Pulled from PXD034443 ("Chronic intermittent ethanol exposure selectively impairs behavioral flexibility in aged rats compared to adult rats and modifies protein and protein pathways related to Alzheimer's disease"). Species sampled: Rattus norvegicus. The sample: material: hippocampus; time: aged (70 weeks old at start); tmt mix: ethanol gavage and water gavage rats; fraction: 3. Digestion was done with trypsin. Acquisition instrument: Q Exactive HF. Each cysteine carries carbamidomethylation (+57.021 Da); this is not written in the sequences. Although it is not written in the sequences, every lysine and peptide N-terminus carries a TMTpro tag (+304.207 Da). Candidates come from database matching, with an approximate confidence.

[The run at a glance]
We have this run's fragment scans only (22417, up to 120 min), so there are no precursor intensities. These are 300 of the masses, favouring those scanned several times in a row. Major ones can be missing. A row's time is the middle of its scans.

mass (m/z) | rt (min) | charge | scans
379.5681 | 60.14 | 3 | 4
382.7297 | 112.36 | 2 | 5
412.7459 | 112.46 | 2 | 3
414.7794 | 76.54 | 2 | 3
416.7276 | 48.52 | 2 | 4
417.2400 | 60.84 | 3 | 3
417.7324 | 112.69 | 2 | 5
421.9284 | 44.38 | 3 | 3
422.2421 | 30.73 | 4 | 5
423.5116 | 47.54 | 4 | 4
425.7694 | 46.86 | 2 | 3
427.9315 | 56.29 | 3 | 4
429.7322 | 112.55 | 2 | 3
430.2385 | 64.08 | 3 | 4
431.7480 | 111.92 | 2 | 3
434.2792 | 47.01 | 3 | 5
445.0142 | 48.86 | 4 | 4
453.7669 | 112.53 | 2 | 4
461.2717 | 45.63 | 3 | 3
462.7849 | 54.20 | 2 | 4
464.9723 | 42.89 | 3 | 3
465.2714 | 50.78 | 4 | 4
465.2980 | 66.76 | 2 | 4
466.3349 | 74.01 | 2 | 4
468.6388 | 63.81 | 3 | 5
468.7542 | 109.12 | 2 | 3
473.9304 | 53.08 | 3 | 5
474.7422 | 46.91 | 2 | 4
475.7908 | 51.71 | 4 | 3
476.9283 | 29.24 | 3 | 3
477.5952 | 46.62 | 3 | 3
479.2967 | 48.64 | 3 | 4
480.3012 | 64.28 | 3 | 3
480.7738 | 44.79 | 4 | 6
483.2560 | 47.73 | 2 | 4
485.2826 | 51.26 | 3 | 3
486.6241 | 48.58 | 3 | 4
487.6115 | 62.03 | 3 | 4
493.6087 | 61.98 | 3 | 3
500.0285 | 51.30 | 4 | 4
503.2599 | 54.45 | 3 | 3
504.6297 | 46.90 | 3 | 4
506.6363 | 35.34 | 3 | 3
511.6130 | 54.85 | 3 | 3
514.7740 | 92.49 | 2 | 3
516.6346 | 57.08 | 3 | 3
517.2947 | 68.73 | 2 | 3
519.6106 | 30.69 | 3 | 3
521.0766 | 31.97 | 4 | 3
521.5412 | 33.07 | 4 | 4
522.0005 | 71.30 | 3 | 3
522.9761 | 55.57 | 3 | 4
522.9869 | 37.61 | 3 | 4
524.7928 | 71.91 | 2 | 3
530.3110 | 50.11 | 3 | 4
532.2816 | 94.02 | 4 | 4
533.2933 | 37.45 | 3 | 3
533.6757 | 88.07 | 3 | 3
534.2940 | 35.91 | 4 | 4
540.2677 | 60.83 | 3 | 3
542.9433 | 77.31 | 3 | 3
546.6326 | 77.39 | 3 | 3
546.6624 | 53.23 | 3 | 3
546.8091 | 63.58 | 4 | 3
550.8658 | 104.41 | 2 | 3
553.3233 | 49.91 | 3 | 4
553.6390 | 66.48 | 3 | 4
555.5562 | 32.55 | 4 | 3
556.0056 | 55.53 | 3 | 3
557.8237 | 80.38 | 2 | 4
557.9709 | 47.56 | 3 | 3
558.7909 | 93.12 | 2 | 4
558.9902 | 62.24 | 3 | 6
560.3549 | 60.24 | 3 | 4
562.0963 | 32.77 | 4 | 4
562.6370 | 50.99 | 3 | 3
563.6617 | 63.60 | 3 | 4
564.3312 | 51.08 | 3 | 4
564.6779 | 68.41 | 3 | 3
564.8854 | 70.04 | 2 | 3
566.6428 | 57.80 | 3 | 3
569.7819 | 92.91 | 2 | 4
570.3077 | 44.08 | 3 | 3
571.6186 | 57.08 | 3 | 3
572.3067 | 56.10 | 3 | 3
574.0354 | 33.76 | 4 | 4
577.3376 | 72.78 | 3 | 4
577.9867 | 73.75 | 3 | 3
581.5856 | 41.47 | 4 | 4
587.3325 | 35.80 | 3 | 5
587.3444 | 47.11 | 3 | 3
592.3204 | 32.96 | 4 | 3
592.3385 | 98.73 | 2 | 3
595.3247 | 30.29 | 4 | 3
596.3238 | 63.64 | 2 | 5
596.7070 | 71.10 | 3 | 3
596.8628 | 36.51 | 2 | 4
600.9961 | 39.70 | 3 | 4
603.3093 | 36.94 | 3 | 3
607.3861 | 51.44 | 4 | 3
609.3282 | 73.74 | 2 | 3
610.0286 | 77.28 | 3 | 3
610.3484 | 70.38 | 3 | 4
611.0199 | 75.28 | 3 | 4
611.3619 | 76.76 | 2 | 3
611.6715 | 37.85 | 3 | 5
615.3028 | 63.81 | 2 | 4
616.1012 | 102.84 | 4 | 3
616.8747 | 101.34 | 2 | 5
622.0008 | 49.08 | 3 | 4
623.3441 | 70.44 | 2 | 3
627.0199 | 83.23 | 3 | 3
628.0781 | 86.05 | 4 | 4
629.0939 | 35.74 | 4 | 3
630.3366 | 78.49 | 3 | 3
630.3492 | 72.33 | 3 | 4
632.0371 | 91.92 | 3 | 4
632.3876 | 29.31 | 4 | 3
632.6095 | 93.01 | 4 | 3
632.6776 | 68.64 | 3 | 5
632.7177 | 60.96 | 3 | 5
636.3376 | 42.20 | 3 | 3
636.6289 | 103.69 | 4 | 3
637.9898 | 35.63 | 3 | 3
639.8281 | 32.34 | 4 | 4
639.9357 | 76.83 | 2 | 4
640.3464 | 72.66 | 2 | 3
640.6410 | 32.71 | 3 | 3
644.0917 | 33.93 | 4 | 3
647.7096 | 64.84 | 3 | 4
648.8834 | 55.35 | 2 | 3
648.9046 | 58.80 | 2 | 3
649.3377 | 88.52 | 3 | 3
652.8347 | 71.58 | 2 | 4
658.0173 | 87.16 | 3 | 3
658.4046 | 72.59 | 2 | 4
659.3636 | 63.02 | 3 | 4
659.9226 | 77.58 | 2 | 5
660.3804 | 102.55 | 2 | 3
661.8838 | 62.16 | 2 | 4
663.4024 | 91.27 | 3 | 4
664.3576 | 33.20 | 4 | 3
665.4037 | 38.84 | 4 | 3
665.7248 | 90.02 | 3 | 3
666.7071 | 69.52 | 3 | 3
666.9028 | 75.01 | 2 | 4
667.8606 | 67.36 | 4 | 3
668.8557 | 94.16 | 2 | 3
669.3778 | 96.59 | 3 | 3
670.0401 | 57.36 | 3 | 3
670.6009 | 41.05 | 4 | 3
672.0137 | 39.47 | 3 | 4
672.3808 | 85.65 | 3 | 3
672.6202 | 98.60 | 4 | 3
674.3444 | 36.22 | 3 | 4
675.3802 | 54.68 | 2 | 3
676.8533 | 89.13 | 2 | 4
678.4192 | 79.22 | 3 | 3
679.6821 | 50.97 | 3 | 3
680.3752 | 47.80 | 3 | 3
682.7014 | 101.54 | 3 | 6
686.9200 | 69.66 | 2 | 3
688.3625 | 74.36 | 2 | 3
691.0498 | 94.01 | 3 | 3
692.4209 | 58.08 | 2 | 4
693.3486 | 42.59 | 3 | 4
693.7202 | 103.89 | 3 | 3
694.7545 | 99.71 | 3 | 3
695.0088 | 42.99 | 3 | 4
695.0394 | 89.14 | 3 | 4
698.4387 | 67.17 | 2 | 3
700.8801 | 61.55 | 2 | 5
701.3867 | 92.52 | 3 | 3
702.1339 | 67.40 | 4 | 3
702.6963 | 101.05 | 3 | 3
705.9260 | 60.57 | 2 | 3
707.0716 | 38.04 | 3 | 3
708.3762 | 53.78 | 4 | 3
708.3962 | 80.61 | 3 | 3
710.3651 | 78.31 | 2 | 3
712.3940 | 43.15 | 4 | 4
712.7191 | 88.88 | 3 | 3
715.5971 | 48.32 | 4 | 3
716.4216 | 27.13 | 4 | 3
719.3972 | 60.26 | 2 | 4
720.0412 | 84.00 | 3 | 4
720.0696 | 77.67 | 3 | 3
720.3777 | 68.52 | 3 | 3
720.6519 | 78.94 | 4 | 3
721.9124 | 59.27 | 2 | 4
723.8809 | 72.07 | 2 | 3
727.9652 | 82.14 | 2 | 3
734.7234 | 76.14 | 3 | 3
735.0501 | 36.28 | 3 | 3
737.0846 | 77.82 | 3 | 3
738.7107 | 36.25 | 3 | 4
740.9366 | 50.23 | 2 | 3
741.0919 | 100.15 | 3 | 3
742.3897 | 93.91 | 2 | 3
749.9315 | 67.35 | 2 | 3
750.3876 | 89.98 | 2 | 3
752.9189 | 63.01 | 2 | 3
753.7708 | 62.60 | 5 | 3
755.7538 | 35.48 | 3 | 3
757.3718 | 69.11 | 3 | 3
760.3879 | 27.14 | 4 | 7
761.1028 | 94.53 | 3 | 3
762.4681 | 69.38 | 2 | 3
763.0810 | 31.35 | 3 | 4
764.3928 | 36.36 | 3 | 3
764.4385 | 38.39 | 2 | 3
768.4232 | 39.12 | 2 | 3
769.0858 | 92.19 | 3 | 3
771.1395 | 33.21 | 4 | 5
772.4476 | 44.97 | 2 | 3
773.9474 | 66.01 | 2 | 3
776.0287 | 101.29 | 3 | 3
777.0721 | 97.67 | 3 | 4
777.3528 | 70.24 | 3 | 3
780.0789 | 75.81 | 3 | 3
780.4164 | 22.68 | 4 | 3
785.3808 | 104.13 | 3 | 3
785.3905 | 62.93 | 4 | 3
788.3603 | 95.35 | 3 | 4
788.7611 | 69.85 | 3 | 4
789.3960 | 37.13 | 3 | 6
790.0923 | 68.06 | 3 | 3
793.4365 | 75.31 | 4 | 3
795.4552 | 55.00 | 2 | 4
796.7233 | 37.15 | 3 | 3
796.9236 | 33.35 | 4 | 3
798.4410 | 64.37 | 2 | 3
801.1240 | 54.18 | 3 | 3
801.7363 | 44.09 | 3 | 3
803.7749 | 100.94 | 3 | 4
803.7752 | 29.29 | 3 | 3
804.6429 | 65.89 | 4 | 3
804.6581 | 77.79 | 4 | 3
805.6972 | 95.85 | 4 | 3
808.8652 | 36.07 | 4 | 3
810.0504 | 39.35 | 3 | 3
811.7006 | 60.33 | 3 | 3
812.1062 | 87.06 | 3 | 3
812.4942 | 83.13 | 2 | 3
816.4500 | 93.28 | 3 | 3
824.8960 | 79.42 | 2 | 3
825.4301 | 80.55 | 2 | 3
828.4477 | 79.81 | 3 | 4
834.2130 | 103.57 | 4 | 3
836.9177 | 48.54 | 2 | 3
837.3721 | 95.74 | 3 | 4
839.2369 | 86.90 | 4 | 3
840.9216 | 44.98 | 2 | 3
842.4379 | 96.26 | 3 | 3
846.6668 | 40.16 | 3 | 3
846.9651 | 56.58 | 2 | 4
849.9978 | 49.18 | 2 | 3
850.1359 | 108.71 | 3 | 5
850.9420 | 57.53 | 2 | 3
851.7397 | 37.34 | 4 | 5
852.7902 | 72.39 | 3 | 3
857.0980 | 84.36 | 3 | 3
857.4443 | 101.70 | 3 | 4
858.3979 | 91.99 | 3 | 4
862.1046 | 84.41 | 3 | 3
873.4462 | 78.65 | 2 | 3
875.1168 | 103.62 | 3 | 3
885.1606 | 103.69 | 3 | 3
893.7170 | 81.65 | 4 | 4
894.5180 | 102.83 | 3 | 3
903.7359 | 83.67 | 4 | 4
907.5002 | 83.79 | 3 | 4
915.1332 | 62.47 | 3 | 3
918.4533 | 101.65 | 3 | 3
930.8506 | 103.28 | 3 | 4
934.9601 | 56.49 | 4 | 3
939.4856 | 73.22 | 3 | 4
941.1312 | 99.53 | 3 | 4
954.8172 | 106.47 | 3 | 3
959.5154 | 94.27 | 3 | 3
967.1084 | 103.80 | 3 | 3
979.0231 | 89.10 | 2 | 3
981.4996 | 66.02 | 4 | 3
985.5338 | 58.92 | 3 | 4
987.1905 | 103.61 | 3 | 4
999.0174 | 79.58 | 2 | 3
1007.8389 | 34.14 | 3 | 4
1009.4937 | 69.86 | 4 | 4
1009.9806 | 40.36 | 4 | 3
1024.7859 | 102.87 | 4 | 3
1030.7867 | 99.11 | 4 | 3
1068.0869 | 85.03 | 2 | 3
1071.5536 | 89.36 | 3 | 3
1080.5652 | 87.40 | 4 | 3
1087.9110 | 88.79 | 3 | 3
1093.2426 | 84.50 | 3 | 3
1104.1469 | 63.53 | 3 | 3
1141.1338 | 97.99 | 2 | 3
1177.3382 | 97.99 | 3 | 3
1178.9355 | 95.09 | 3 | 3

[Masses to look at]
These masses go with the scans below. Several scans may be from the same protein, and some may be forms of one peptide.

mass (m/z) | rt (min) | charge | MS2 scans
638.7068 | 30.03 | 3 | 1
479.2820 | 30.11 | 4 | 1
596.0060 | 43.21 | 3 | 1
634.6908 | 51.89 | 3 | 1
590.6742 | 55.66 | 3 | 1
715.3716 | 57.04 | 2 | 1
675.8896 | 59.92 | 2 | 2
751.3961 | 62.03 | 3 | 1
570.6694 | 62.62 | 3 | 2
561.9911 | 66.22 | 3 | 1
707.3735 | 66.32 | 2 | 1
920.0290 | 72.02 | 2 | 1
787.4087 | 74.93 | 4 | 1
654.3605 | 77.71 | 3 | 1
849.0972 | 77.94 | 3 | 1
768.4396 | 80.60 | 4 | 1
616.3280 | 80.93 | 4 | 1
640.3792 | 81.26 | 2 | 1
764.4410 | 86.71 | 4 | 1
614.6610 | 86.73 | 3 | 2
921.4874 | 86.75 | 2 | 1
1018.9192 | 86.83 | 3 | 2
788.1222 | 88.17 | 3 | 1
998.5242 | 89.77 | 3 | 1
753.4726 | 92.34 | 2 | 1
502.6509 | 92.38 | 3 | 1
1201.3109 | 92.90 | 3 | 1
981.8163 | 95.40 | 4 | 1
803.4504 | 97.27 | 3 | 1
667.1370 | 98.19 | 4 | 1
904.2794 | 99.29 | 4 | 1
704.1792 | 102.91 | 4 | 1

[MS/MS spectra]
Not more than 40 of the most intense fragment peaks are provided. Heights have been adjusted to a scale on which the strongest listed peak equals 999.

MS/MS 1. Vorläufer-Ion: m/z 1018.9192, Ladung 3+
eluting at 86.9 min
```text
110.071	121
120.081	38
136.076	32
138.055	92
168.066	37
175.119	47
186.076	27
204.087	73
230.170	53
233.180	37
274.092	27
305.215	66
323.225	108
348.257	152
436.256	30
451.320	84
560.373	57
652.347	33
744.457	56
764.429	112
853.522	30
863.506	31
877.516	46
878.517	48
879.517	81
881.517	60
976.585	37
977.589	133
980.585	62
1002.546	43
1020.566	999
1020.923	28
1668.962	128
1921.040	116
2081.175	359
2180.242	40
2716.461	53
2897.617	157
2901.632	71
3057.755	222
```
Best match: MSQLLVPGASVPSPLRPWGPQTK
Confidence: 90%
Could also be: none found
Protein: Synapsin-3 (Syn3, O70441)
What each peak is: b4 (764.429), y1 (451.320), cleaved tag (305.215), b5 M+1 (878.517), b5 (877.516), b6 (976.585), b1 (436.256)

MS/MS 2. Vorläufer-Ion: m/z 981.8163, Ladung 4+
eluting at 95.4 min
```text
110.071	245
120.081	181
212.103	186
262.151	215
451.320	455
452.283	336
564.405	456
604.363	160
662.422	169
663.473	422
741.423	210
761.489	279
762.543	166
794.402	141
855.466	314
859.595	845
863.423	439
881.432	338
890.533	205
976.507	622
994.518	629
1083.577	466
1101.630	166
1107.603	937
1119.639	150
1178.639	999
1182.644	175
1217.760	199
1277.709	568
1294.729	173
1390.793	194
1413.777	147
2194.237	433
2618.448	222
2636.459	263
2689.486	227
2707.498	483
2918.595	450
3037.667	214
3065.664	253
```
Best match: FPLVEQTFFPNHKPMLTAPNFPVVIK
Confidence: 99%
Could also be: none found
Protein: Synapsin-3 (Syn3, O70441)
What each peak is: y5 (859.595), b18 (2707.498), y2 (564.405), y1 (451.320), b20 (2918.595), b13 (2194.237), y3 (663.473), b1 (452.283), b4 (761.489), b17 (2636.459), b21 (3065.664), imm H (110.071), b18-H2O (2689.486), b17-H2O (2618.448), a21 (3037.667), b5 (890.533), y8 (1217.760), int(PN) (212.103), imm F (120.081), b3 (662.422), b7-H2O (1101.630), y4 (762.543), b7 (1119.639), b9 (1413.777)

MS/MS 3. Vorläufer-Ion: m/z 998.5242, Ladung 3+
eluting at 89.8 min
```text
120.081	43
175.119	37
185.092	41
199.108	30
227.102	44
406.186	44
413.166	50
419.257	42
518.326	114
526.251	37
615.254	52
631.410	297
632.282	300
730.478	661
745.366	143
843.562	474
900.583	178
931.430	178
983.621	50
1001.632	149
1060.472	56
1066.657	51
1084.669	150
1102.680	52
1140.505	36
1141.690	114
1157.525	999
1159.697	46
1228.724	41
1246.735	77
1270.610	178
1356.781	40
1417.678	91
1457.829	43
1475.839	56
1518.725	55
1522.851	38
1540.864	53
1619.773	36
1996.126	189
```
Best match: NVLVIGTTGSQTTFLPEGELPECAR
Confidence: 99%
Could also be: none found
Protein: DNA damage inducible 1 homolog 2 (Ddi2, A0A8I5Y0Y2)
What each peak is: y10 (1157.525), b4 (730.478), b5 (843.562), y5 (632.282), b3 (631.410), b6 (900.583), y8 (931.430), y11 (1270.610), b8-H2O (1084.669), b7 (1001.632), y6 (745.366), b2 (518.326), b9-H2O (1141.690), y12 (1417.678), b10 (1246.735), b12 (1475.839), y9 (1060.472), y13 (1518.725), b8 (1102.680), y5-NH3 (615.254), b7-H2O (983.621), int(PEGE) (413.166), b9 (1159.697), y3 (406.186), int(PE) (227.102), b12-H2O (1457.829), imm F (120.081), b1 (419.257), b10-H2O (1228.724), b11-H2O (1356.781), y1 (175.119), int(PEGEL) (526.251), y10-NH3 (1140.505), y14 (1619.773), int(PE-CO) (199.108)

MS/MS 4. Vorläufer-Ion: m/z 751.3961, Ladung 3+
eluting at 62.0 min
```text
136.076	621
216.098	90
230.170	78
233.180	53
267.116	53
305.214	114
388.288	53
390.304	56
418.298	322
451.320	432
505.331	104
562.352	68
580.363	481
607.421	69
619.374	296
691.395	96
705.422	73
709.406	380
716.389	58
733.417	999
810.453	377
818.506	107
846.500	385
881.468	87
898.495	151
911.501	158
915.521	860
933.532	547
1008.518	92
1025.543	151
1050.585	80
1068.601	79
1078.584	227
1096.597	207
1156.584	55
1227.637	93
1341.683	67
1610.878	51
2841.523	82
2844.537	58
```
Best match: ISNNLSYMNTTEEK
Confidence: 99%
Could also be: none found
Protein: ubiquitinyl hydrolase 1 (Usp32, A0ABK0LXJ2)
What each peak is: b4 (733.417), b6-H2O (915.521), imm Y (136.076), b6 (933.532), y2 (580.363), y1 (451.320), b5 (846.500), y3 (709.406), y4 (810.453), b1 (418.298), b3 (619.374), b7-H2O (1078.584), b7 (1096.597), y5 (911.501), y6 (1025.543), cleaved tag (305.214), a5 (818.506), b2 (505.331), y3-H2O (691.395), b8 (1227.637), y6-NH3 (1008.518), int(NT) (216.098), a7 (1068.601), a4 (705.422), y2-H2O (562.352), b9 (1341.683), b4-NH3 (716.389), a1 (390.304), y7 (1156.584)

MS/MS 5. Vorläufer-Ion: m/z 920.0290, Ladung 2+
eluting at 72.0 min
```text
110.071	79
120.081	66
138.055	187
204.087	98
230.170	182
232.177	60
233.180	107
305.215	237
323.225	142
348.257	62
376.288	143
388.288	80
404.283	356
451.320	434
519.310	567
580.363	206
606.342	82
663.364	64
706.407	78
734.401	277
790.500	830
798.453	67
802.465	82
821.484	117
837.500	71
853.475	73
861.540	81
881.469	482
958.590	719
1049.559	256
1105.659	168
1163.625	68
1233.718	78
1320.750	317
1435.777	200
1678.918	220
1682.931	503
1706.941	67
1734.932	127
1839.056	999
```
Best match: VN[Deamidated]SGAFPAPIEK
Confidence: 99%
Could also be: none found
Protein: Ig gamma-2A chain C region (Igg-2a, P20760)
What each peak is: p (1839.056), y4 (790.500), y6 (958.590), b2 (519.310), b6 (881.469), y1 (451.320), b1 (404.283), y10 (1320.750), b5 (734.401), b8 (1049.559), cleaved tag (305.215), y2 (580.363), y11 (1435.777), y7 (1105.659), a1 (376.288), b3 (606.342), y5 (861.540), a5 (706.407), y9 (1233.718), a6 (853.475), imm F (120.081), b4 (663.364)

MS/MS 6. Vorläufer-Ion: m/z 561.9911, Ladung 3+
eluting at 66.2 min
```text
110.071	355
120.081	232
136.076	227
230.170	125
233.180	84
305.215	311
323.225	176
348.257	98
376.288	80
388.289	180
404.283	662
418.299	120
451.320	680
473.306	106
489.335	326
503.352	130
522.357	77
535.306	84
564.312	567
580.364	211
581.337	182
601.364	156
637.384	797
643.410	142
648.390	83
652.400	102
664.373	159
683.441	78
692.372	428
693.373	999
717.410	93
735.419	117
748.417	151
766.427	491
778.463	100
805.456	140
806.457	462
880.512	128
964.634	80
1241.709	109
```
Best match: VCQILEGEK
Confidence: 99%
Could also be: none found
Protein: Insulin receptor (Insr, P15127)
What each peak is: y3 (637.384), y1 (451.320), b1 (404.283), b2 (564.312), y4 (766.427), b3 (692.372), cleaved tag (305.215), y2 (580.364), a3 (664.373), y4-H2O (748.417), b4 (805.456), a1 (376.288)

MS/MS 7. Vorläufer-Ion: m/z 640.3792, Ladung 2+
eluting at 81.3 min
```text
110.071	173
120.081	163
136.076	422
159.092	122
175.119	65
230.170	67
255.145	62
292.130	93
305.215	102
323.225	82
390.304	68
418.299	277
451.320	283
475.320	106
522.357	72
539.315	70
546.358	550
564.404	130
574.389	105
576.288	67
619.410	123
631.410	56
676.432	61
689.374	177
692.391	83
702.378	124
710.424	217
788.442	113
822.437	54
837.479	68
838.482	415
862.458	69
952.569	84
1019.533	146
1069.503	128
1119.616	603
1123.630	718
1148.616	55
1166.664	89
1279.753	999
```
Best match: IFLCLGPR
Confidence: 90%
Could also be: none found
Protein: Solute carrier family 12 member 9 (Slc12a9, Q66HR0)
What each peak is: p (1279.753), b4 (838.482), b1 (418.299), imm F (120.081), cleaved tag (305.215), y7 (862.458), a1 (390.304), y1 (175.119), y2-NH3 (255.145)

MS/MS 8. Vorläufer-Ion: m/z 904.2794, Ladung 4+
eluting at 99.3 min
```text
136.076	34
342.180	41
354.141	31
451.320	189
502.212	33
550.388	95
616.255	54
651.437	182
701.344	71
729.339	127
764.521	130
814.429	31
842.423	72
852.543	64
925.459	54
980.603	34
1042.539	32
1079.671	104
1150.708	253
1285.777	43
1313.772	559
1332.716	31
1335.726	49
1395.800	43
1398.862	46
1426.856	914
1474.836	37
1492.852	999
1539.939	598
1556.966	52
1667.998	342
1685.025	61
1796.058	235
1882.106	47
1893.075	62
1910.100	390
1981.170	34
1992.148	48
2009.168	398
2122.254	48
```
Best match: KDQVAYLIQQNVIPPFCNLLTVK
Confidence: 99%
Could also be: none found
Protein: Karyopherin subunit alpha 4 (Kpna4, F7FQB8)
What each peak is: y10 (1492.852), b7 (1426.856), b8 (1539.939), b6 (1313.772), b12 (2009.168), b11 (1910.100), b9 (1667.998), b5 (1150.708), b10 (1796.058), y1 (451.320), y3 (651.437), y4 (764.521), int(PPFCNL) (729.339), b4 (1079.671), y2 (550.388), b2 (852.543), b11-NH3 (1893.075), int(PPFCN) (616.255), b13 (2122.254), b12-NH3 (1992.148), a11 (1882.106), a7 (1398.862), a6 (1285.777), y9 (1395.800), int(QNV) (342.180), y10-H2O (1474.836), b3 (980.603), imm Y (136.076), a12 (1981.170), int(PPFC) (502.212)

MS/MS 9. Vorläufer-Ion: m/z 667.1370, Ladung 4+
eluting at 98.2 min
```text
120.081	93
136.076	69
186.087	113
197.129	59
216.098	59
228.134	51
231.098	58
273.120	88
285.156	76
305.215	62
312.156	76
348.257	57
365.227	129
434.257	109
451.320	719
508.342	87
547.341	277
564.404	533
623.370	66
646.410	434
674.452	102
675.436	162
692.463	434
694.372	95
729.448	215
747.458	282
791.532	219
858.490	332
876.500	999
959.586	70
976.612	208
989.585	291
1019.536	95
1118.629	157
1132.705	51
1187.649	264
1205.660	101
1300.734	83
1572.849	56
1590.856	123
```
Best match: EIVTEIESISQGVGQVQLK
Confidence: 99%
Could also be: none found
Protein: protein-serine/threonine phosphatase (Ssh2, A0ABK0LZ34)
What each peak is: b5 (876.500), y1 (451.320), y2 (564.404), b3 (646.410), y3 (692.463), b5-H2O (858.490), b6 (989.585), b4 (747.458), b2 (547.341), b8-H2O (1187.649), y4 (791.532), b4-H2O (729.448), y6 (976.612), y3-NH3 (675.436), b7 (1118.629), b12 (1590.856), int(QG) (186.087), b1 (434.257), y3-H2O (674.452), b8 (1205.660), int(SQG) (273.120), b9-H2O (1300.734), int(QGV) (285.156), y6-NH3 (959.586), cleaved tag (305.215), int(SQ) (216.098), int(TE) (231.098), b12-H2O (1572.849), int(QV) (228.134), y8 (1132.705)

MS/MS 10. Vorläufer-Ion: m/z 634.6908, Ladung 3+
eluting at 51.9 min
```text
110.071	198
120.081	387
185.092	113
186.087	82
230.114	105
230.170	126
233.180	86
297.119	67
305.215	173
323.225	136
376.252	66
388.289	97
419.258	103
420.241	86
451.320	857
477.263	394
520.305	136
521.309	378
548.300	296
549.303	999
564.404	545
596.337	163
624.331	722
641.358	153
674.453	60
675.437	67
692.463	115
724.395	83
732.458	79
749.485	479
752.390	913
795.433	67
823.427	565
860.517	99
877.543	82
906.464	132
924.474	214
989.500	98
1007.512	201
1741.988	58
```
Best match: DGFQATTQGQLK
Confidence: 99%
Could also be: none found
Protein: Dedicator of cyto-kinesis 1 (Dock1, A0ABK0LYE1)
What each peak is: b4 (752.390), y1 (451.320), b3 (624.331), b5 (823.427), y2 (564.404), y4 (749.485), b2 (477.263), imm F (120.081), b6 (924.474), b7-H2O (1007.512), cleaved tag (305.215), a3 (596.337), b6-H2O (906.464), y3 (692.463), int(TQ) (230.114), y5-NH3 (860.517), b1 (420.241), a4 (724.395), int(QG) (186.087), y5 (877.543), y4-NH3 (732.458), y3-NH3 (675.437), a5 (795.433), y3-H2O (674.453)

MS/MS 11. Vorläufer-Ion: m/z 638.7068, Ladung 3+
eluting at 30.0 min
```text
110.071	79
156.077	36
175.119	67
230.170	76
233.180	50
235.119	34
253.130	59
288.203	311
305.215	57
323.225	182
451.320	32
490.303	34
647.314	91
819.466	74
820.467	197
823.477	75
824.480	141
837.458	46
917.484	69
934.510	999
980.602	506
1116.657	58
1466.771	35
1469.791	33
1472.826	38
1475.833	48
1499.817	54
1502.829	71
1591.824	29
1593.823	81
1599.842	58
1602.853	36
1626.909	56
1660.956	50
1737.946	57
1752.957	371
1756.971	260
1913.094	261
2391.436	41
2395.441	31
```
Best match: KQDPPVTHDLR
Confidence: 90%
Could also be: none found
Protein: DnaJ heat shock protein family (Hsp40) member B1 (Dnajb1, D3ZUU5)
What each peak is: y8 (934.510), b3 (980.602), y2 (288.203), int(PPVTHD) (647.314), imm H (110.071), y8-NH3 (917.484), y1 (175.119), cleaved tag (305.215), b9 (1626.909), y7 (837.458)

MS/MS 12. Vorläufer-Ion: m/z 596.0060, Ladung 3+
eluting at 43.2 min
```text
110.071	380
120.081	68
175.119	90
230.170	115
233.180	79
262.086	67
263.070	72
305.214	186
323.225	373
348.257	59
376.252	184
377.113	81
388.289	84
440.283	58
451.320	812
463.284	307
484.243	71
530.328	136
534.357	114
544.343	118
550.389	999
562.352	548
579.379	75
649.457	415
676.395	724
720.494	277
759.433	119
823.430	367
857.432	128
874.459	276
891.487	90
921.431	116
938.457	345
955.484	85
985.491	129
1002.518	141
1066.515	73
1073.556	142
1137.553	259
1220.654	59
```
Best match: ASVNM[Oxidation]DQAVVK
Confidence: 99%
Could also be: none found
Protein: Disks large-associated protein 1 (Dlgap1, P97836)
What each peak is: y2 (550.389), y1 (451.320), b4 (676.395), b3 (562.352), y3 (649.457), b5 (823.430), b6 (938.457), b2 (463.284), y4 (720.494), b6-CH4SO (874.459), b8 (1137.553), cleaved tag (305.214), b1 (376.252), b8-CH4SO (1073.556), b7-CH4SO (1002.518), b5-CH4SO (759.433), b3-H2O (544.343), b6-NH3 (921.431), a3 (534.357), int(NM[Oxidation]D) (377.113), b7 (1066.515), int(M[Oxidation]D) (263.070), int(NM[Oxidation]) (262.086), a1 (348.257)

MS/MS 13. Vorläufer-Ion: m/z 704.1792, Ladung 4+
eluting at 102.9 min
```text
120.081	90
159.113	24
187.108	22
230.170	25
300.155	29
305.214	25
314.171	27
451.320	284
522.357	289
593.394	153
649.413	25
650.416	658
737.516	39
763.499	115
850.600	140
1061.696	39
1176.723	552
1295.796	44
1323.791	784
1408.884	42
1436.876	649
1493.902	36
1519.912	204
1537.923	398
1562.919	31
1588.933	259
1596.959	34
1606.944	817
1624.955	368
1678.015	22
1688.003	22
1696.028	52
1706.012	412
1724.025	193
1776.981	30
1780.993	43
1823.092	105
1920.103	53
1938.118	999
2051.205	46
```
Best match: KLPNDFLTSVVDLIGAAK
Confidence: 99%
Could also be: none found
Protein: Connector enhancer of kinase suppressor of ras 2 (Cnksr2, Q9Z1T4)
What each peak is: b12 (1938.118), b9-H2O (1606.944), b6 (1323.791), y4 (650.416), b7 (1436.876), b5 (1176.723), b10-H2O (1706.012), b8 (1537.923), b9 (1624.955), y2 (522.357), y1 (451.320), b8-H2O (1519.912), b10 (1724.025), y3 (593.394), b2 (850.600), y5 (763.499), b11 (1823.092), imm F (120.081), b12-H2O (1920.103), a10 (1696.028), b13 (2051.205), a6 (1295.796), a7 (1408.884), b4 (1061.696), b1 (737.516), a9 (1596.959), int(VVD) (314.171), cleaved tag (305.214), int(SV-CO) (159.113), int(SV) (187.108)

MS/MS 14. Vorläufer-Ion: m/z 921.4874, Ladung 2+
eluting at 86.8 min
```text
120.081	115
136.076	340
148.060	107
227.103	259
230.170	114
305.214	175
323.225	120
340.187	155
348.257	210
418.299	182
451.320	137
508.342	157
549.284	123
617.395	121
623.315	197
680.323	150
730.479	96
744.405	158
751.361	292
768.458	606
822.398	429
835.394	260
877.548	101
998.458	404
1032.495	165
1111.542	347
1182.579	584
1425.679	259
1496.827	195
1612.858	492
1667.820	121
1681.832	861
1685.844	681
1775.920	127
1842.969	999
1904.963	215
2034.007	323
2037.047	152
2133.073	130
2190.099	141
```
Best match: LAQLFMMSQQQGR
Confidence: 90%
Could also be: none found
Protein: RIKEN cDNA D430041D05 gene like (G2, A0A8I6GJS5)
What each peak is: b1 (418.299), cleaved tag (305.214), b3 (617.395), imm F (120.081), b5 (877.548), b4 (730.479)

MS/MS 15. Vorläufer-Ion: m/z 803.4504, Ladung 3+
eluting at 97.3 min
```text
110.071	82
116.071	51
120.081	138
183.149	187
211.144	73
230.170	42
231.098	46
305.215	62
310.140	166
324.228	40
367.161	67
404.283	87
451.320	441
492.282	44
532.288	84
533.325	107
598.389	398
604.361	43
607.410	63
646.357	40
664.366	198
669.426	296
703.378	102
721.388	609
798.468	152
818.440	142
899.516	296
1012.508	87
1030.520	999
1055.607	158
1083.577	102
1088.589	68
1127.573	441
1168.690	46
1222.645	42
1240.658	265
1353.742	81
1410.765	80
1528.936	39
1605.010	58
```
Best match: VEMGPPDPILGVTEAFK
Confidence: 99%
Could also be: none found
Protein: Aspartate aminotransferase, mitochondrial (Got2, P00507)
What each peak is: b7 (1030.520), b4 (721.388), b8 (1127.573), y1 (451.320), y2 (598.389), y5 (899.516), y3 (669.426), b9 (1240.658), b3 (664.366), int(PI-CO) (183.149), int(PPD) (310.140), y7 (1055.607), y4 (798.468), b5 (818.440), imm F (120.081), b2 (533.325), b4-H2O (703.378), b7-H2O (1012.508), b1 (404.283), b10 (1353.742), b11 (1410.765), int(PI) (211.144), int(GPPD) (367.161), cleaved tag (305.215), y8 (1168.690), int(TE) (231.098), b9-H2O (1222.645), int(PIL) (324.228), b3-H2O (646.357)

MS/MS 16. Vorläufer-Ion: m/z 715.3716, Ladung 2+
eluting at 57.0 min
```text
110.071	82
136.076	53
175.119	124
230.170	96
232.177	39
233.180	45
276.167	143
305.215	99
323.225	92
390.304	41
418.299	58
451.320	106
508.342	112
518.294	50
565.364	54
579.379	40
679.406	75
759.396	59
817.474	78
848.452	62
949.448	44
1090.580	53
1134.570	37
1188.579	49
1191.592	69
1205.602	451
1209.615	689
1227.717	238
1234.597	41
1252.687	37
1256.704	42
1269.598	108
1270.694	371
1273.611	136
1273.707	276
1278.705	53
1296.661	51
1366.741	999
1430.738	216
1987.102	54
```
Best match: LM[Oxidation]MSELETR
Confidence: 50%
Could also be: LMM[Oxidation]SELETR (40%)
Too few site-determining ions to place the modification firmly.
Protein: Adenylate kinase 4, mitochondrial (Ak4, Q9WUS0)
What each peak is, taking the likeliest candidate: y2 (276.167), y1 (175.119), cleaved tag (305.215), b5-CH4SO (848.452), b1 (418.299), b7-CH4SO (1090.580), y4 (518.294), a1 (390.304)

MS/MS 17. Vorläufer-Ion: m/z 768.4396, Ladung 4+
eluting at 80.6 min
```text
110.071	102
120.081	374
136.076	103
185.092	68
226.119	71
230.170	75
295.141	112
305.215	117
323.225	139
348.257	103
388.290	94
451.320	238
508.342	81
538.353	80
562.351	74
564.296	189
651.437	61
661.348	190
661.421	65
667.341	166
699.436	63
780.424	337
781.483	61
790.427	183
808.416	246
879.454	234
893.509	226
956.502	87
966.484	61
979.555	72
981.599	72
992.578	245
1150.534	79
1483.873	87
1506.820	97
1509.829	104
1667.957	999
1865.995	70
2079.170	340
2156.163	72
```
Compared with scan 1, the neutral mass is about 15.99 Da heavier. Shared peaks include scan 1's y1. Moved by the same mass: scan 1's b4 to 780.424, b5 to 893.509, b6 to 992.578.
Best match: M[Oxidation]SQLLVPGASVPSPLRPWGPQTK
Confidence: 90%
Could also be: none found
Protein: Synapsin-3 (Syn3, O70441)
What each peak is: y12 (1667.957), y17 (2079.170), b4 (780.424), b6 (992.578), y1 (451.320), b5 (893.509), b3 (667.341), cleaved tag (305.215), y10 (1483.873), int(PQ) (226.119), int(PS) (185.092)

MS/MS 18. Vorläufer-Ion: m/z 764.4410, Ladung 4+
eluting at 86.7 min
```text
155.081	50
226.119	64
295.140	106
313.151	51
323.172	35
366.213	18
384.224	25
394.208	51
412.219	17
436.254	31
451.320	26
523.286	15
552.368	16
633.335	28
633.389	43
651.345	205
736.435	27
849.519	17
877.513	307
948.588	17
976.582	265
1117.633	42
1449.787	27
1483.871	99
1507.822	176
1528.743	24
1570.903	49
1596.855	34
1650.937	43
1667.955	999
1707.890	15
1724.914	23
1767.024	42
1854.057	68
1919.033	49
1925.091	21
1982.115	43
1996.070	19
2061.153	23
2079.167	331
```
Same neutral mass as scan 1, at another charge and at about the same time. Recurring here: that scan's b1, b5, b6 and y1.
Best match: MSQLLVPGASVPSPLRPWGPQTK
Confidence: 99%
Could also be: none found
Protein: Synapsin-3 (Syn3, O70441)
What each peak is: y12 (1667.955), y17 (2079.167), b5 (877.513), b6 (976.582), b3 (651.345), y10 (1483.871), y14 (1854.057), int(PQ) (226.119), int(PGAS) (313.151), int(PG) (155.081), y11 (1570.903), y16 (1982.115), y13 (1767.024), y7 (1117.633), b1 (436.254), b3-H2O (633.335), y1 (451.320), y17-H2O (2061.153), y15 (1925.091), int(PGASV) (412.219), a5 (849.519), a6 (948.588), y2 (552.368), b2 (523.286)

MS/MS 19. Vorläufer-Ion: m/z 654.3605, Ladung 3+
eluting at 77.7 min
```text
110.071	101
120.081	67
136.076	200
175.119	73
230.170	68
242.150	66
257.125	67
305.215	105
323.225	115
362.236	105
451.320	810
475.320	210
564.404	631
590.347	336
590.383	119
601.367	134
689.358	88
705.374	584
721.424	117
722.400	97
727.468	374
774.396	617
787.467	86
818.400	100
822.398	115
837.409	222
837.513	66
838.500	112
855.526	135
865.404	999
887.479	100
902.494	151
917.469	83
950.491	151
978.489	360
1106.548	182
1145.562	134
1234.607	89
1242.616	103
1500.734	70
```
Best match: GLDDCLQQYIK
Confidence: 99%
Could also be: none found
Protein: Connector enhancer of kinase suppressor of ras 2 (Cnksr2, Q9Z1T4)
What each peak is: b5 (865.404), y1 (451.320), y2 (564.404), b4 (705.374), y3 (727.468), b6 (978.489), b3 (590.347), a5 (837.409), b2 (475.320), imm Y (136.076), b7 (1106.548), a6 (950.491), y4 (855.526), y4-NH3 (838.500), cleaved tag (305.215), b1 (362.236), b8 (1234.607), int(QQ) (257.125), y4-H2O (837.513), int(LQ) (242.150)
Looks chimeric with: LATMPPMVEGEGLASR (3+, m/z 655.02): y1 (175.119), b3 (590.383), y7 (689.358), b4 (721.424), y8 (818.400), y9 (917.469), y11 (1145.562), y12 (1242.616)

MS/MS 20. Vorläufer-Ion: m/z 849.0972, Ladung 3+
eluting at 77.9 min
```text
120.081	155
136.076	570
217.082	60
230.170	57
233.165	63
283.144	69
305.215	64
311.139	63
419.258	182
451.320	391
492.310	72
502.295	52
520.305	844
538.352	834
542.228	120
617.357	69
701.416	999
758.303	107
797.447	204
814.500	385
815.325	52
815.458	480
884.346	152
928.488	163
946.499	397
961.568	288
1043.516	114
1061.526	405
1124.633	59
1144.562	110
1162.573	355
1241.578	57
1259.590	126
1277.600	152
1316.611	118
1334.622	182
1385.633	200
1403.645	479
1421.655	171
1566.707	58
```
Best match: NTPPTMDTDGSYFLYSK
Confidence: 99%
Could also be: none found
Protein: Ig gamma-2A chain C region (Igg-2a, P20760) (or a close relative)
What each peak is: y3 (701.416), b2 (520.305), y2 (538.352), imm Y (136.076), b5 (815.458), b11-H2O (1403.645), b7 (1061.526), b6 (946.499), y1 (451.320), y4 (814.500), b8 (1162.573), y5 (961.568), b5-H2O (797.447), b1 (419.258), b10 (1334.622), b11 (1421.655), b6-H2O (928.488), imm F (120.081), b9 (1277.600), b9-H2O (1259.590), int(PPTMD) (542.228), b10-H2O (1316.611), b7-H2O (1043.516), b8-H2O (1144.562), a2 (492.310), b3 (617.357), int(YF-CO) (283.144), cleaved tag (305.215), int(YF) (311.139), int(DT) (217.082), y6 (1124.633), b12-H2O (1566.707), b2-H2O (502.295)

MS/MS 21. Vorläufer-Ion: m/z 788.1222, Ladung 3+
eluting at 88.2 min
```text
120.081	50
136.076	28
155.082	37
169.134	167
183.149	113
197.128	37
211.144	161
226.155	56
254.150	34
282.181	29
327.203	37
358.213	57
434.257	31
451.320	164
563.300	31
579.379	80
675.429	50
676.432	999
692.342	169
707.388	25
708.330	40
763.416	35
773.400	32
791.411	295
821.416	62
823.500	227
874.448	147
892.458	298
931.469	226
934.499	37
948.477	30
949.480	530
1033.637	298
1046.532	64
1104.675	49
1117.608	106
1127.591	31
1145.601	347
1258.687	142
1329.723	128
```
Best match: EEEVTGPVIAPLFPQK
Confidence: 99%
Could also be: none found
Protein: U5 small nuclear ribonucleoprotein 200 kDa helicase (Snrnp200, F1LNJ2)
What each peak is: y3 (676.432), b6 (949.480), b8 (1145.601), b5 (892.458), y6 (1033.637), b4 (791.411), y4 (823.500), b6-H2O (931.469), b3 (692.342), int(PV-CO) (169.134), y1 (451.320), int(PL) (211.144), b5-H2O (874.448), b9 (1258.687), b10 (1329.723), int(PL-CO) (183.149), a8 (1117.608), y2 (579.379), b7 (1046.532), int(PLF) (358.213), imm F (120.081), y7 (1104.675), int(PV) (197.128), int(GP) (155.082), a4 (763.416), int(GPV) (254.150), b4-H2O (773.400), b2 (563.300), b1 (434.257), b8-H2O (1127.591), int(IAP) (282.181)

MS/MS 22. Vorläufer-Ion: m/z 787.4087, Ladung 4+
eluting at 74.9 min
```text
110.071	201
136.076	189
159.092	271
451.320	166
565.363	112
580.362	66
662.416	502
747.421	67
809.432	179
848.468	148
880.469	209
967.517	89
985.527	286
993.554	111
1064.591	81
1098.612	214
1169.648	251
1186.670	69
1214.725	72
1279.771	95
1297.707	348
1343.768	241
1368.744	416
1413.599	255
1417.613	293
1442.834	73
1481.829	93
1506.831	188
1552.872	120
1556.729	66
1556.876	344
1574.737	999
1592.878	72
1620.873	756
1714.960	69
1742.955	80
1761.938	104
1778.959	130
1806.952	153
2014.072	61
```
Best match: LRPISM[Oxidation]PVEYNWVGDYEDPNK
Confidence: 90%
Could also be: none found
Protein: Connector enhancer of kinase suppressor of ras 2 (Cnksr2, Q9Z1T4)
What each peak is: b11 (1620.873), y3 (662.416), b11-CH4SO (1556.876), imm W (159.092), b9 (1343.768), imm Y (136.076), b10 (1506.831), y1 (451.320), b12 (1806.952), a12 (1778.959), y2 (565.363), b9-CH4SO (1279.771), b12-CH4SO (1742.955), b10-CH4SO (1442.834), b8 (1214.725), a11 (1592.878), b15-CH4SO (2014.072)

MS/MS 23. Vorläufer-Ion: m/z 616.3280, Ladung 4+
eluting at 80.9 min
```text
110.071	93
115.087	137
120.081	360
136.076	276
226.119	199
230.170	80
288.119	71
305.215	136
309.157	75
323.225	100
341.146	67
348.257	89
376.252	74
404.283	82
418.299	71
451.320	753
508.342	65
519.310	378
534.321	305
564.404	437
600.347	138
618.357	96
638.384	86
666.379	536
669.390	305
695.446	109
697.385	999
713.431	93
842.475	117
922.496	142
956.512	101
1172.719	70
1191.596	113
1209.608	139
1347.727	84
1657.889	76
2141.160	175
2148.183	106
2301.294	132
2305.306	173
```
Best match: ATGYPQTEGLLGDCMLK
Confidence: 99%
Could also be: none found
Protein: Endophilin-A3 (Sh3gl3, O35180)
What each peak is: b4 (697.385), y1 (451.320), y2 (564.404), a4 (669.390), b3 (534.321), imm Y (136.076), int(PQ) (226.119), b6 (922.496), b9 (1209.608), cleaved tag (305.215), b9-H2O (1191.596), y3 (695.446), a1 (348.257), b1 (376.252), int(TEG) (288.119)

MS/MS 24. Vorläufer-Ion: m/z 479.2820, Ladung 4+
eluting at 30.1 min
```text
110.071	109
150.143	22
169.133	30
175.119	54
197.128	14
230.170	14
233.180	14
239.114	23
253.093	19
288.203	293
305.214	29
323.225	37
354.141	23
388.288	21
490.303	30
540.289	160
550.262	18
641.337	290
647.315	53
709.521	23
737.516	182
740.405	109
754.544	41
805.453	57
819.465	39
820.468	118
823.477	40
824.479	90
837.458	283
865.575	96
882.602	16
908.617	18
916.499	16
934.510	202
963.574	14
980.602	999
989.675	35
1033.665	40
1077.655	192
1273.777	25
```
Same neutral mass as scan 11, at another charge and at about the same time. The peaks in common include that scan's b3, y1, y2, y7 and y8.
Best match: KQDPPVTHDLR
Confidence: 99%
Could also be: none found
Protein: DnaJ heat shock protein family (Hsp40) member B1 (Dnajb1, D3ZUU5)
What each peak is: b3 (980.602), y2 (288.203), y5 (641.337), y7 (837.458), y8 (934.510), b4 (1077.655), b1 (737.516), y4 (540.289), y6 (740.405), imm H (110.071), b2 (865.575), b9-NH3^2 (805.453), y1 (175.119), int(PPVTHD) (647.315), int(PV-CO) (169.133), cleaved tag (305.214), b6 (1273.777), int(THD) (354.141), int(TH) (239.114), a1 (709.521), int(HD) (253.093), int(PVTHD) (550.262), y8-H2O (916.499), b3-NH3 (963.574), int(PV) (197.128)

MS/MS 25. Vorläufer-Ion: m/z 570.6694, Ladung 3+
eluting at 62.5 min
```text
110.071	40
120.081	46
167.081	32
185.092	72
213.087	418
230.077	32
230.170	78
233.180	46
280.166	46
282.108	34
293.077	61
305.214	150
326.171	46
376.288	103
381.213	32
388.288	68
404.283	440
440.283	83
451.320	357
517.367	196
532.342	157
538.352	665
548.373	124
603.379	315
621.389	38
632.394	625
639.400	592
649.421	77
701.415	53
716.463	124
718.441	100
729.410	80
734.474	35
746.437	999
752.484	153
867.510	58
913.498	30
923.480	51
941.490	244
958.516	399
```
Best match: VLDNPDLTSK
Confidence: 99%
Could also be: none found
Protein: Connector enhancer of kinase suppressor of ras 2 (Cnksr2, Q9Z1T4)
What each peak is: b4 (746.437), y2 (538.352), b3 (632.394), y3 (639.400), b1 (404.283), int(PD) (213.087), b6 (958.516), y1 (451.320), b6-NH3 (941.490), b2 (517.367), y4 (752.484), cleaved tag (305.214), a1 (376.288), a4 (718.441), b4-NH3 (729.410), int(PD-CO) (185.092), y5 (867.510), int(PDL) (326.171), y3-H2O (621.389), y4-H2O (734.474), int(DN) (230.077)

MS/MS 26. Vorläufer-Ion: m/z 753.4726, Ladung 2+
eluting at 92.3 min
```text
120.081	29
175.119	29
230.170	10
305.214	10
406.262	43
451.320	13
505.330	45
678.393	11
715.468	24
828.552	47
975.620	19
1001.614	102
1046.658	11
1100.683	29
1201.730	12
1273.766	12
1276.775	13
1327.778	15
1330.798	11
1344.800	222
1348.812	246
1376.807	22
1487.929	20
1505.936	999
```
Best match: TVPLLFASVVR
Confidence: 99%
Could also be: none found
Protein: Arachidonate--CoA ligase (Slc27a4, A6JTS4)
What each peak is: p (1505.936), y9 (1001.614), b5 (828.552), b2 (505.330), b1 (406.262), imm F (120.081), y10 (1100.683), y1 (175.119), b4 (715.468), b6 (975.620), b7 (1046.658), y6 (678.393), cleaved tag (305.214)

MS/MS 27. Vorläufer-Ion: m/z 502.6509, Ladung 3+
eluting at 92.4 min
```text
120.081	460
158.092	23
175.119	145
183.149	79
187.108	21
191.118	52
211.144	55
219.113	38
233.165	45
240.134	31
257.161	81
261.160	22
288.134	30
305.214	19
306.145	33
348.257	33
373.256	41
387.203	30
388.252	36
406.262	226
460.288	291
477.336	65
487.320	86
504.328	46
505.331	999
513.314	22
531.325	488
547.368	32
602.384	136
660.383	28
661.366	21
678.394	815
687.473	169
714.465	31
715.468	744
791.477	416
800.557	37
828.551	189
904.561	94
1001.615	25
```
The same neutral mass as scan 26, at another charge and at about the same time. The peaks in common include scan 26's b1, b2, b4, b5, y1, y6 and y9.
Best match: TVPLLFASVVR
Confidence: 99%
Could also be: none found
Protein: Arachidonate--CoA ligase (Slc27a4, A6JTS4)
What each peak is: b2 (505.331), y6 (678.394), b4 (715.468), y5 (531.325), imm F (120.081), y7 (791.477), y4 (460.288), b1 (406.262), b5 (828.551), a4 (687.473), y1 (175.119), b3 (602.384), y8 (904.561), b2-H2O (487.320), y2-NH3 (257.161), int(PL-CO) (183.149), a2 (477.336), int(PL) (211.144), int(FA-CO) (191.118), int(LF-CO) (233.165), y3 (373.256), int(FA) (219.113), a5 (800.557), int(FAS) (306.145), int(FAS-H2O) (288.134), y6-H2O (660.383), y9 (1001.615), y1-NH3 (158.092), y5-H2O (513.314), int(LF) (261.160), int(SV) (187.108), y6-NH3 (661.366), cleaved tag (305.214)

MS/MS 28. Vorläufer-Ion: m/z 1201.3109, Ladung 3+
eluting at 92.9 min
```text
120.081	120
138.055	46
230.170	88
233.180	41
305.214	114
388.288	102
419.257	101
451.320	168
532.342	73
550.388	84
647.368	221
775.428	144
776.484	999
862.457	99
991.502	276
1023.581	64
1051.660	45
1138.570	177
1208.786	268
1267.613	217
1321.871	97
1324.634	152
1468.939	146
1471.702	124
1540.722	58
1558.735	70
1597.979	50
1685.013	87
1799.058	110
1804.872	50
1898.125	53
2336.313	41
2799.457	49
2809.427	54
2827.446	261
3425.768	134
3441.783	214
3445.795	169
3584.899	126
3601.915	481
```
Best match: not identified

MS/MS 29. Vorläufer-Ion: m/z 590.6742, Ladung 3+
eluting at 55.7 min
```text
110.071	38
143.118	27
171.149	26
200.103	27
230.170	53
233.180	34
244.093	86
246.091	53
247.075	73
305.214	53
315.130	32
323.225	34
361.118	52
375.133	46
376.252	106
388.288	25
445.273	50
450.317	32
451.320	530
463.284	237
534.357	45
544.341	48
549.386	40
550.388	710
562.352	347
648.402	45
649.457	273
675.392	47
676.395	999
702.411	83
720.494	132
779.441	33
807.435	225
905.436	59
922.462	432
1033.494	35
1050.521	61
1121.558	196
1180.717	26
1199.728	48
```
Against scan 12, the neutral mass is about 16.00 Da lighter. Shared peaks include that scan's b1, b2, b3, b4, y1, y2, y3 and y4. Moved by the same mass: that scan's b5 to 807.435, b6 to 922.462, b7 to 1050.521, b8 to 1121.558.
Best match: ASVNMDQAVVK
Confidence: 99%
Could also be: none found
Protein: Disks large-associated protein 1 (Dlgap1, P97836)
What each peak is: b4 (676.395), y2 (550.388), y1 (451.320), b6 (922.462), b3 (562.352), y3 (649.457), b2 (463.284), b5 (807.435), b8 (1121.558), y4 (720.494), b1 (376.252), int(DQ) (244.093), int(MD) (247.075), b7 (1050.521), b6-NH3 (905.436), int(NM) (246.091), cleaved tag (305.214), int(NMD) (361.118), b2-H2O (445.273), b3-H2O (544.341), int(MDQ) (375.133), a4 (648.402), a3 (534.357), b7-NH3 (1033.494), a5 (779.441), int(DQA) (315.130), int(QA) (200.103)

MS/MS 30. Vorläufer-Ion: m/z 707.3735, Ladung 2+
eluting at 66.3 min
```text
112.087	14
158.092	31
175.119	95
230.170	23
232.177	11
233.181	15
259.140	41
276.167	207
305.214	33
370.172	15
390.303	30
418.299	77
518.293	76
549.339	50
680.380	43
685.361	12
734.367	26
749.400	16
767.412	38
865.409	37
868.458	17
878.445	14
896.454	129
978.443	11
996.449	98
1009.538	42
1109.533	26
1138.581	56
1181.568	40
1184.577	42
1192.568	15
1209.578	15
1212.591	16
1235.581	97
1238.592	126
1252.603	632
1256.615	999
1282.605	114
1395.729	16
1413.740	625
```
Best match: LMMSELETR
Confidence: 99%
Could also be: none found
Protein: Adenylate kinase 4, mitochondrial (Ak4, Q9WUS0)
What each peak is: p (1413.740), y2 (276.167), b5 (896.454), y8 (996.449), y1 (175.119), b1 (418.299), y4 (518.293), b7 (1138.581), b2 (549.339), b3 (680.380), b6 (1009.538), y2-NH3 (259.140), b4 (767.412), y7 (865.409), cleaved tag (305.214), y1-NH3 (158.092), a1 (390.303), y6 (734.367), a5 (868.458), b4-H2O (749.400), b5-H2O (878.445), imm R-NH3 (112.087), y8-H2O (978.443)

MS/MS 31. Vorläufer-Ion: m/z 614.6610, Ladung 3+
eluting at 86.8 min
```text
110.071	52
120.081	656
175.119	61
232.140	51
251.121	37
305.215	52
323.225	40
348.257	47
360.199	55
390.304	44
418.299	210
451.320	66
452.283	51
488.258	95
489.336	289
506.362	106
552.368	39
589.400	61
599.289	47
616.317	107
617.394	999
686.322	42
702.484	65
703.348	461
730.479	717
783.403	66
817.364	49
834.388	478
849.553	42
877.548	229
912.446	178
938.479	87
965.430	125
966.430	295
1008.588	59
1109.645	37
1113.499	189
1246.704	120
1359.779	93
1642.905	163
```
Same neutral mass as scan 14, at another charge and at about the same time. Recurring here: that scan's b1, b3, b4 and b5.
Best match: LAQLFMMSQQQGR
Confidence: 99%
Could also be: none found
Protein: RIKEN cDNA D430041D05 gene like (G2, A0A8I6GJS5)
What each peak is: b3 (617.394), b4 (730.479), imm F (120.081), y7 (834.388), y6 (703.348), b2 (489.336), b5 (877.548), b1 (418.299), y8 (965.430), y5 (616.317), y4 (488.258), a4 (702.484), a3 (589.400), y1 (175.119), b6 (1008.588), y3 (360.199), cleaved tag (305.215), y2 (232.140), y7-NH3 (817.364), y5-NH3 (599.289), a1 (390.304), y6-NH3 (686.322), a5 (849.553)

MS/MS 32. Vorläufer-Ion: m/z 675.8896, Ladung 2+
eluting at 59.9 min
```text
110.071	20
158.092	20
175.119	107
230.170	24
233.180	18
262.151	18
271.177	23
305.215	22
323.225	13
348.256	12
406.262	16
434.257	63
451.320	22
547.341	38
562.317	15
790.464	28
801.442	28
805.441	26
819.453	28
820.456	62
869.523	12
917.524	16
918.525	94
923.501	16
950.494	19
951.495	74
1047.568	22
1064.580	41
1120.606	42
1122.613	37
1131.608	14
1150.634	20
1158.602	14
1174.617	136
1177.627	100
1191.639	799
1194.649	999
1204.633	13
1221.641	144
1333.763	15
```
Best match: EIQSGMLLR
Confidence: 90%
Could also be: none found
Protein: Inositol polyphosphate-4-phosphatase type I A (Inpp4a, Q62784)
What each peak is: y1 (175.119), b1 (434.257), b2 (547.341), b5 (819.453), b5-H2O (801.442), y2-NH3 (271.177), cleaved tag (305.215), y1-NH3 (158.092), b6 (950.494), a1 (406.262), y8 (917.524)

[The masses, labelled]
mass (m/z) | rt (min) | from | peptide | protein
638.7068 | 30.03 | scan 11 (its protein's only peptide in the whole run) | KQDPPVTHDLR | Dnajb1 (rests on one peptide)
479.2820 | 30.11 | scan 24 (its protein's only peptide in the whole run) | KQDPPVTHDLR | Dnajb1 (rests on one peptide)
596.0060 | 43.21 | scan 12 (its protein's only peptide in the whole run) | ASVNM[Oxidation]DQAVVK | Dlgap1 (rests on one peptide)
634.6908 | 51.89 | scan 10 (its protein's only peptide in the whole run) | DGFQATTQGQLK | Dock1 (rests on one peptide)
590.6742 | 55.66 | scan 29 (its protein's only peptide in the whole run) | ASVNMDQAVVK | Dlgap1 (rests on one peptide)
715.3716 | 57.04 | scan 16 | LM[Oxidation]MSELETR (site uncertain) | Ak4
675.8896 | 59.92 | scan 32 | EIQSGMLLR | Inpp4a
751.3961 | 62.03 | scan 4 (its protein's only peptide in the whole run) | ISNNLSYMNTTEEK | Usp32 (rests on one peptide)
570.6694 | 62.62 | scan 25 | VLDNPDLTSK | Cnksr2
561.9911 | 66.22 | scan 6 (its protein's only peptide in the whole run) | VCQILEGEK | Insr (rests on one peptide)
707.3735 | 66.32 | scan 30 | LMMSELETR | Ak4
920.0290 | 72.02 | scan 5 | VN[Deamidated]SGAFPAPIEK | Igg-2a
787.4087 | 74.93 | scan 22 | LRPISM[Oxidation]PVEYNWVGDYEDPNK | Cnksr2
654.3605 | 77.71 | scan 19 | GLDDCLQQYIK | Cnksr2
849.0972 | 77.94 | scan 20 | NTPPTMDTDGSYFLYSK | Igg-2a (or a close relative)
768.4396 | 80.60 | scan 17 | M[Oxidation]SQLLVPGASVPSPLRPWGPQTK | Syn3
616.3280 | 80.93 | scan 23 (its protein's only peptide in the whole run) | ATGYPQTEGLLGDCMLK | Sh3gl3 (rests on one peptide)
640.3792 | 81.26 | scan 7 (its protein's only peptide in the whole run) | IFLCLGPR | Slc12a9 (rests on one peptide)
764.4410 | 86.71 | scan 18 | MSQLLVPGASVPSPLRPWGPQTK | Syn3
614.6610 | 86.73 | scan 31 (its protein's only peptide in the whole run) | LAQLFMMSQQQGR | RIKEN cDNA D430041D05 gene like (A0A8I6GJS5) (rests on one peptide)
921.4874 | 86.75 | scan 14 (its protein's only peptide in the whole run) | LAQLFMMSQQQGR | RIKEN cDNA D430041D05 gene like (A0A8I6GJS5) (rests on one peptide)
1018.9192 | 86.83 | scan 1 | MSQLLVPGASVPSPLRPWGPQTK | Syn3
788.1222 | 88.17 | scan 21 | EEEVTGPVIAPLFPQK | Snrnp200
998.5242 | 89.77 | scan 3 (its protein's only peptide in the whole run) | NVLVIGTTGSQTTFLPEGELPECAR | Ddi2 (rests on one peptide)
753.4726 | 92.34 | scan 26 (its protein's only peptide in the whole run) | TVPLLFASVVR | Slc27a4 (rests on one peptide)
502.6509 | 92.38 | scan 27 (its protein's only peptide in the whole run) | TVPLLFASVVR | Slc27a4 (rests on one peptide)
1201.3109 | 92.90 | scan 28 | unknown | -
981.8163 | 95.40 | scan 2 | FPLVEQTFFPNHKPMLTAPNFPVVIK | Syn3
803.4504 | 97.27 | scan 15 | VEMGPPDPILGVTEAFK | Got2
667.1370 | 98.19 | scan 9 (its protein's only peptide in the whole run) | EIVTEIESISQGVGQVQLK | Ssh2 (rests on one peptide)
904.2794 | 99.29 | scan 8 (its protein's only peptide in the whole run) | KDQVAYLIQQNVIPPFCNLLTVK | Kpna4 (rests on one peptide)
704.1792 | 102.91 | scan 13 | KLPNDFLTSVVDLIGAAK | Cnksr2

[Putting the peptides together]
- Scans 1, 2, 17 and 18: 2 peptides of Synapsin-3 (Syn3, O70441). These scans cover residues 222-247 and 392-414 of its 579 residues.
- Scans 5 and 20: 2 peptides of Ig gamma-2A chain C region (Igg-2a, P20760). These scans cover residues 198-209 and 268-284 of its 322 residues. 1 of the peptides could also come from a close relative.
- Scans 13, 19, 22 and 25: 4 peptides of Connector enhancer of kinase suppressor of ras 2 (Cnksr2, Q9Z1T4). These scans cover residues 22-32, 119-136, 437-457 and 973-982 of its 1032 residues.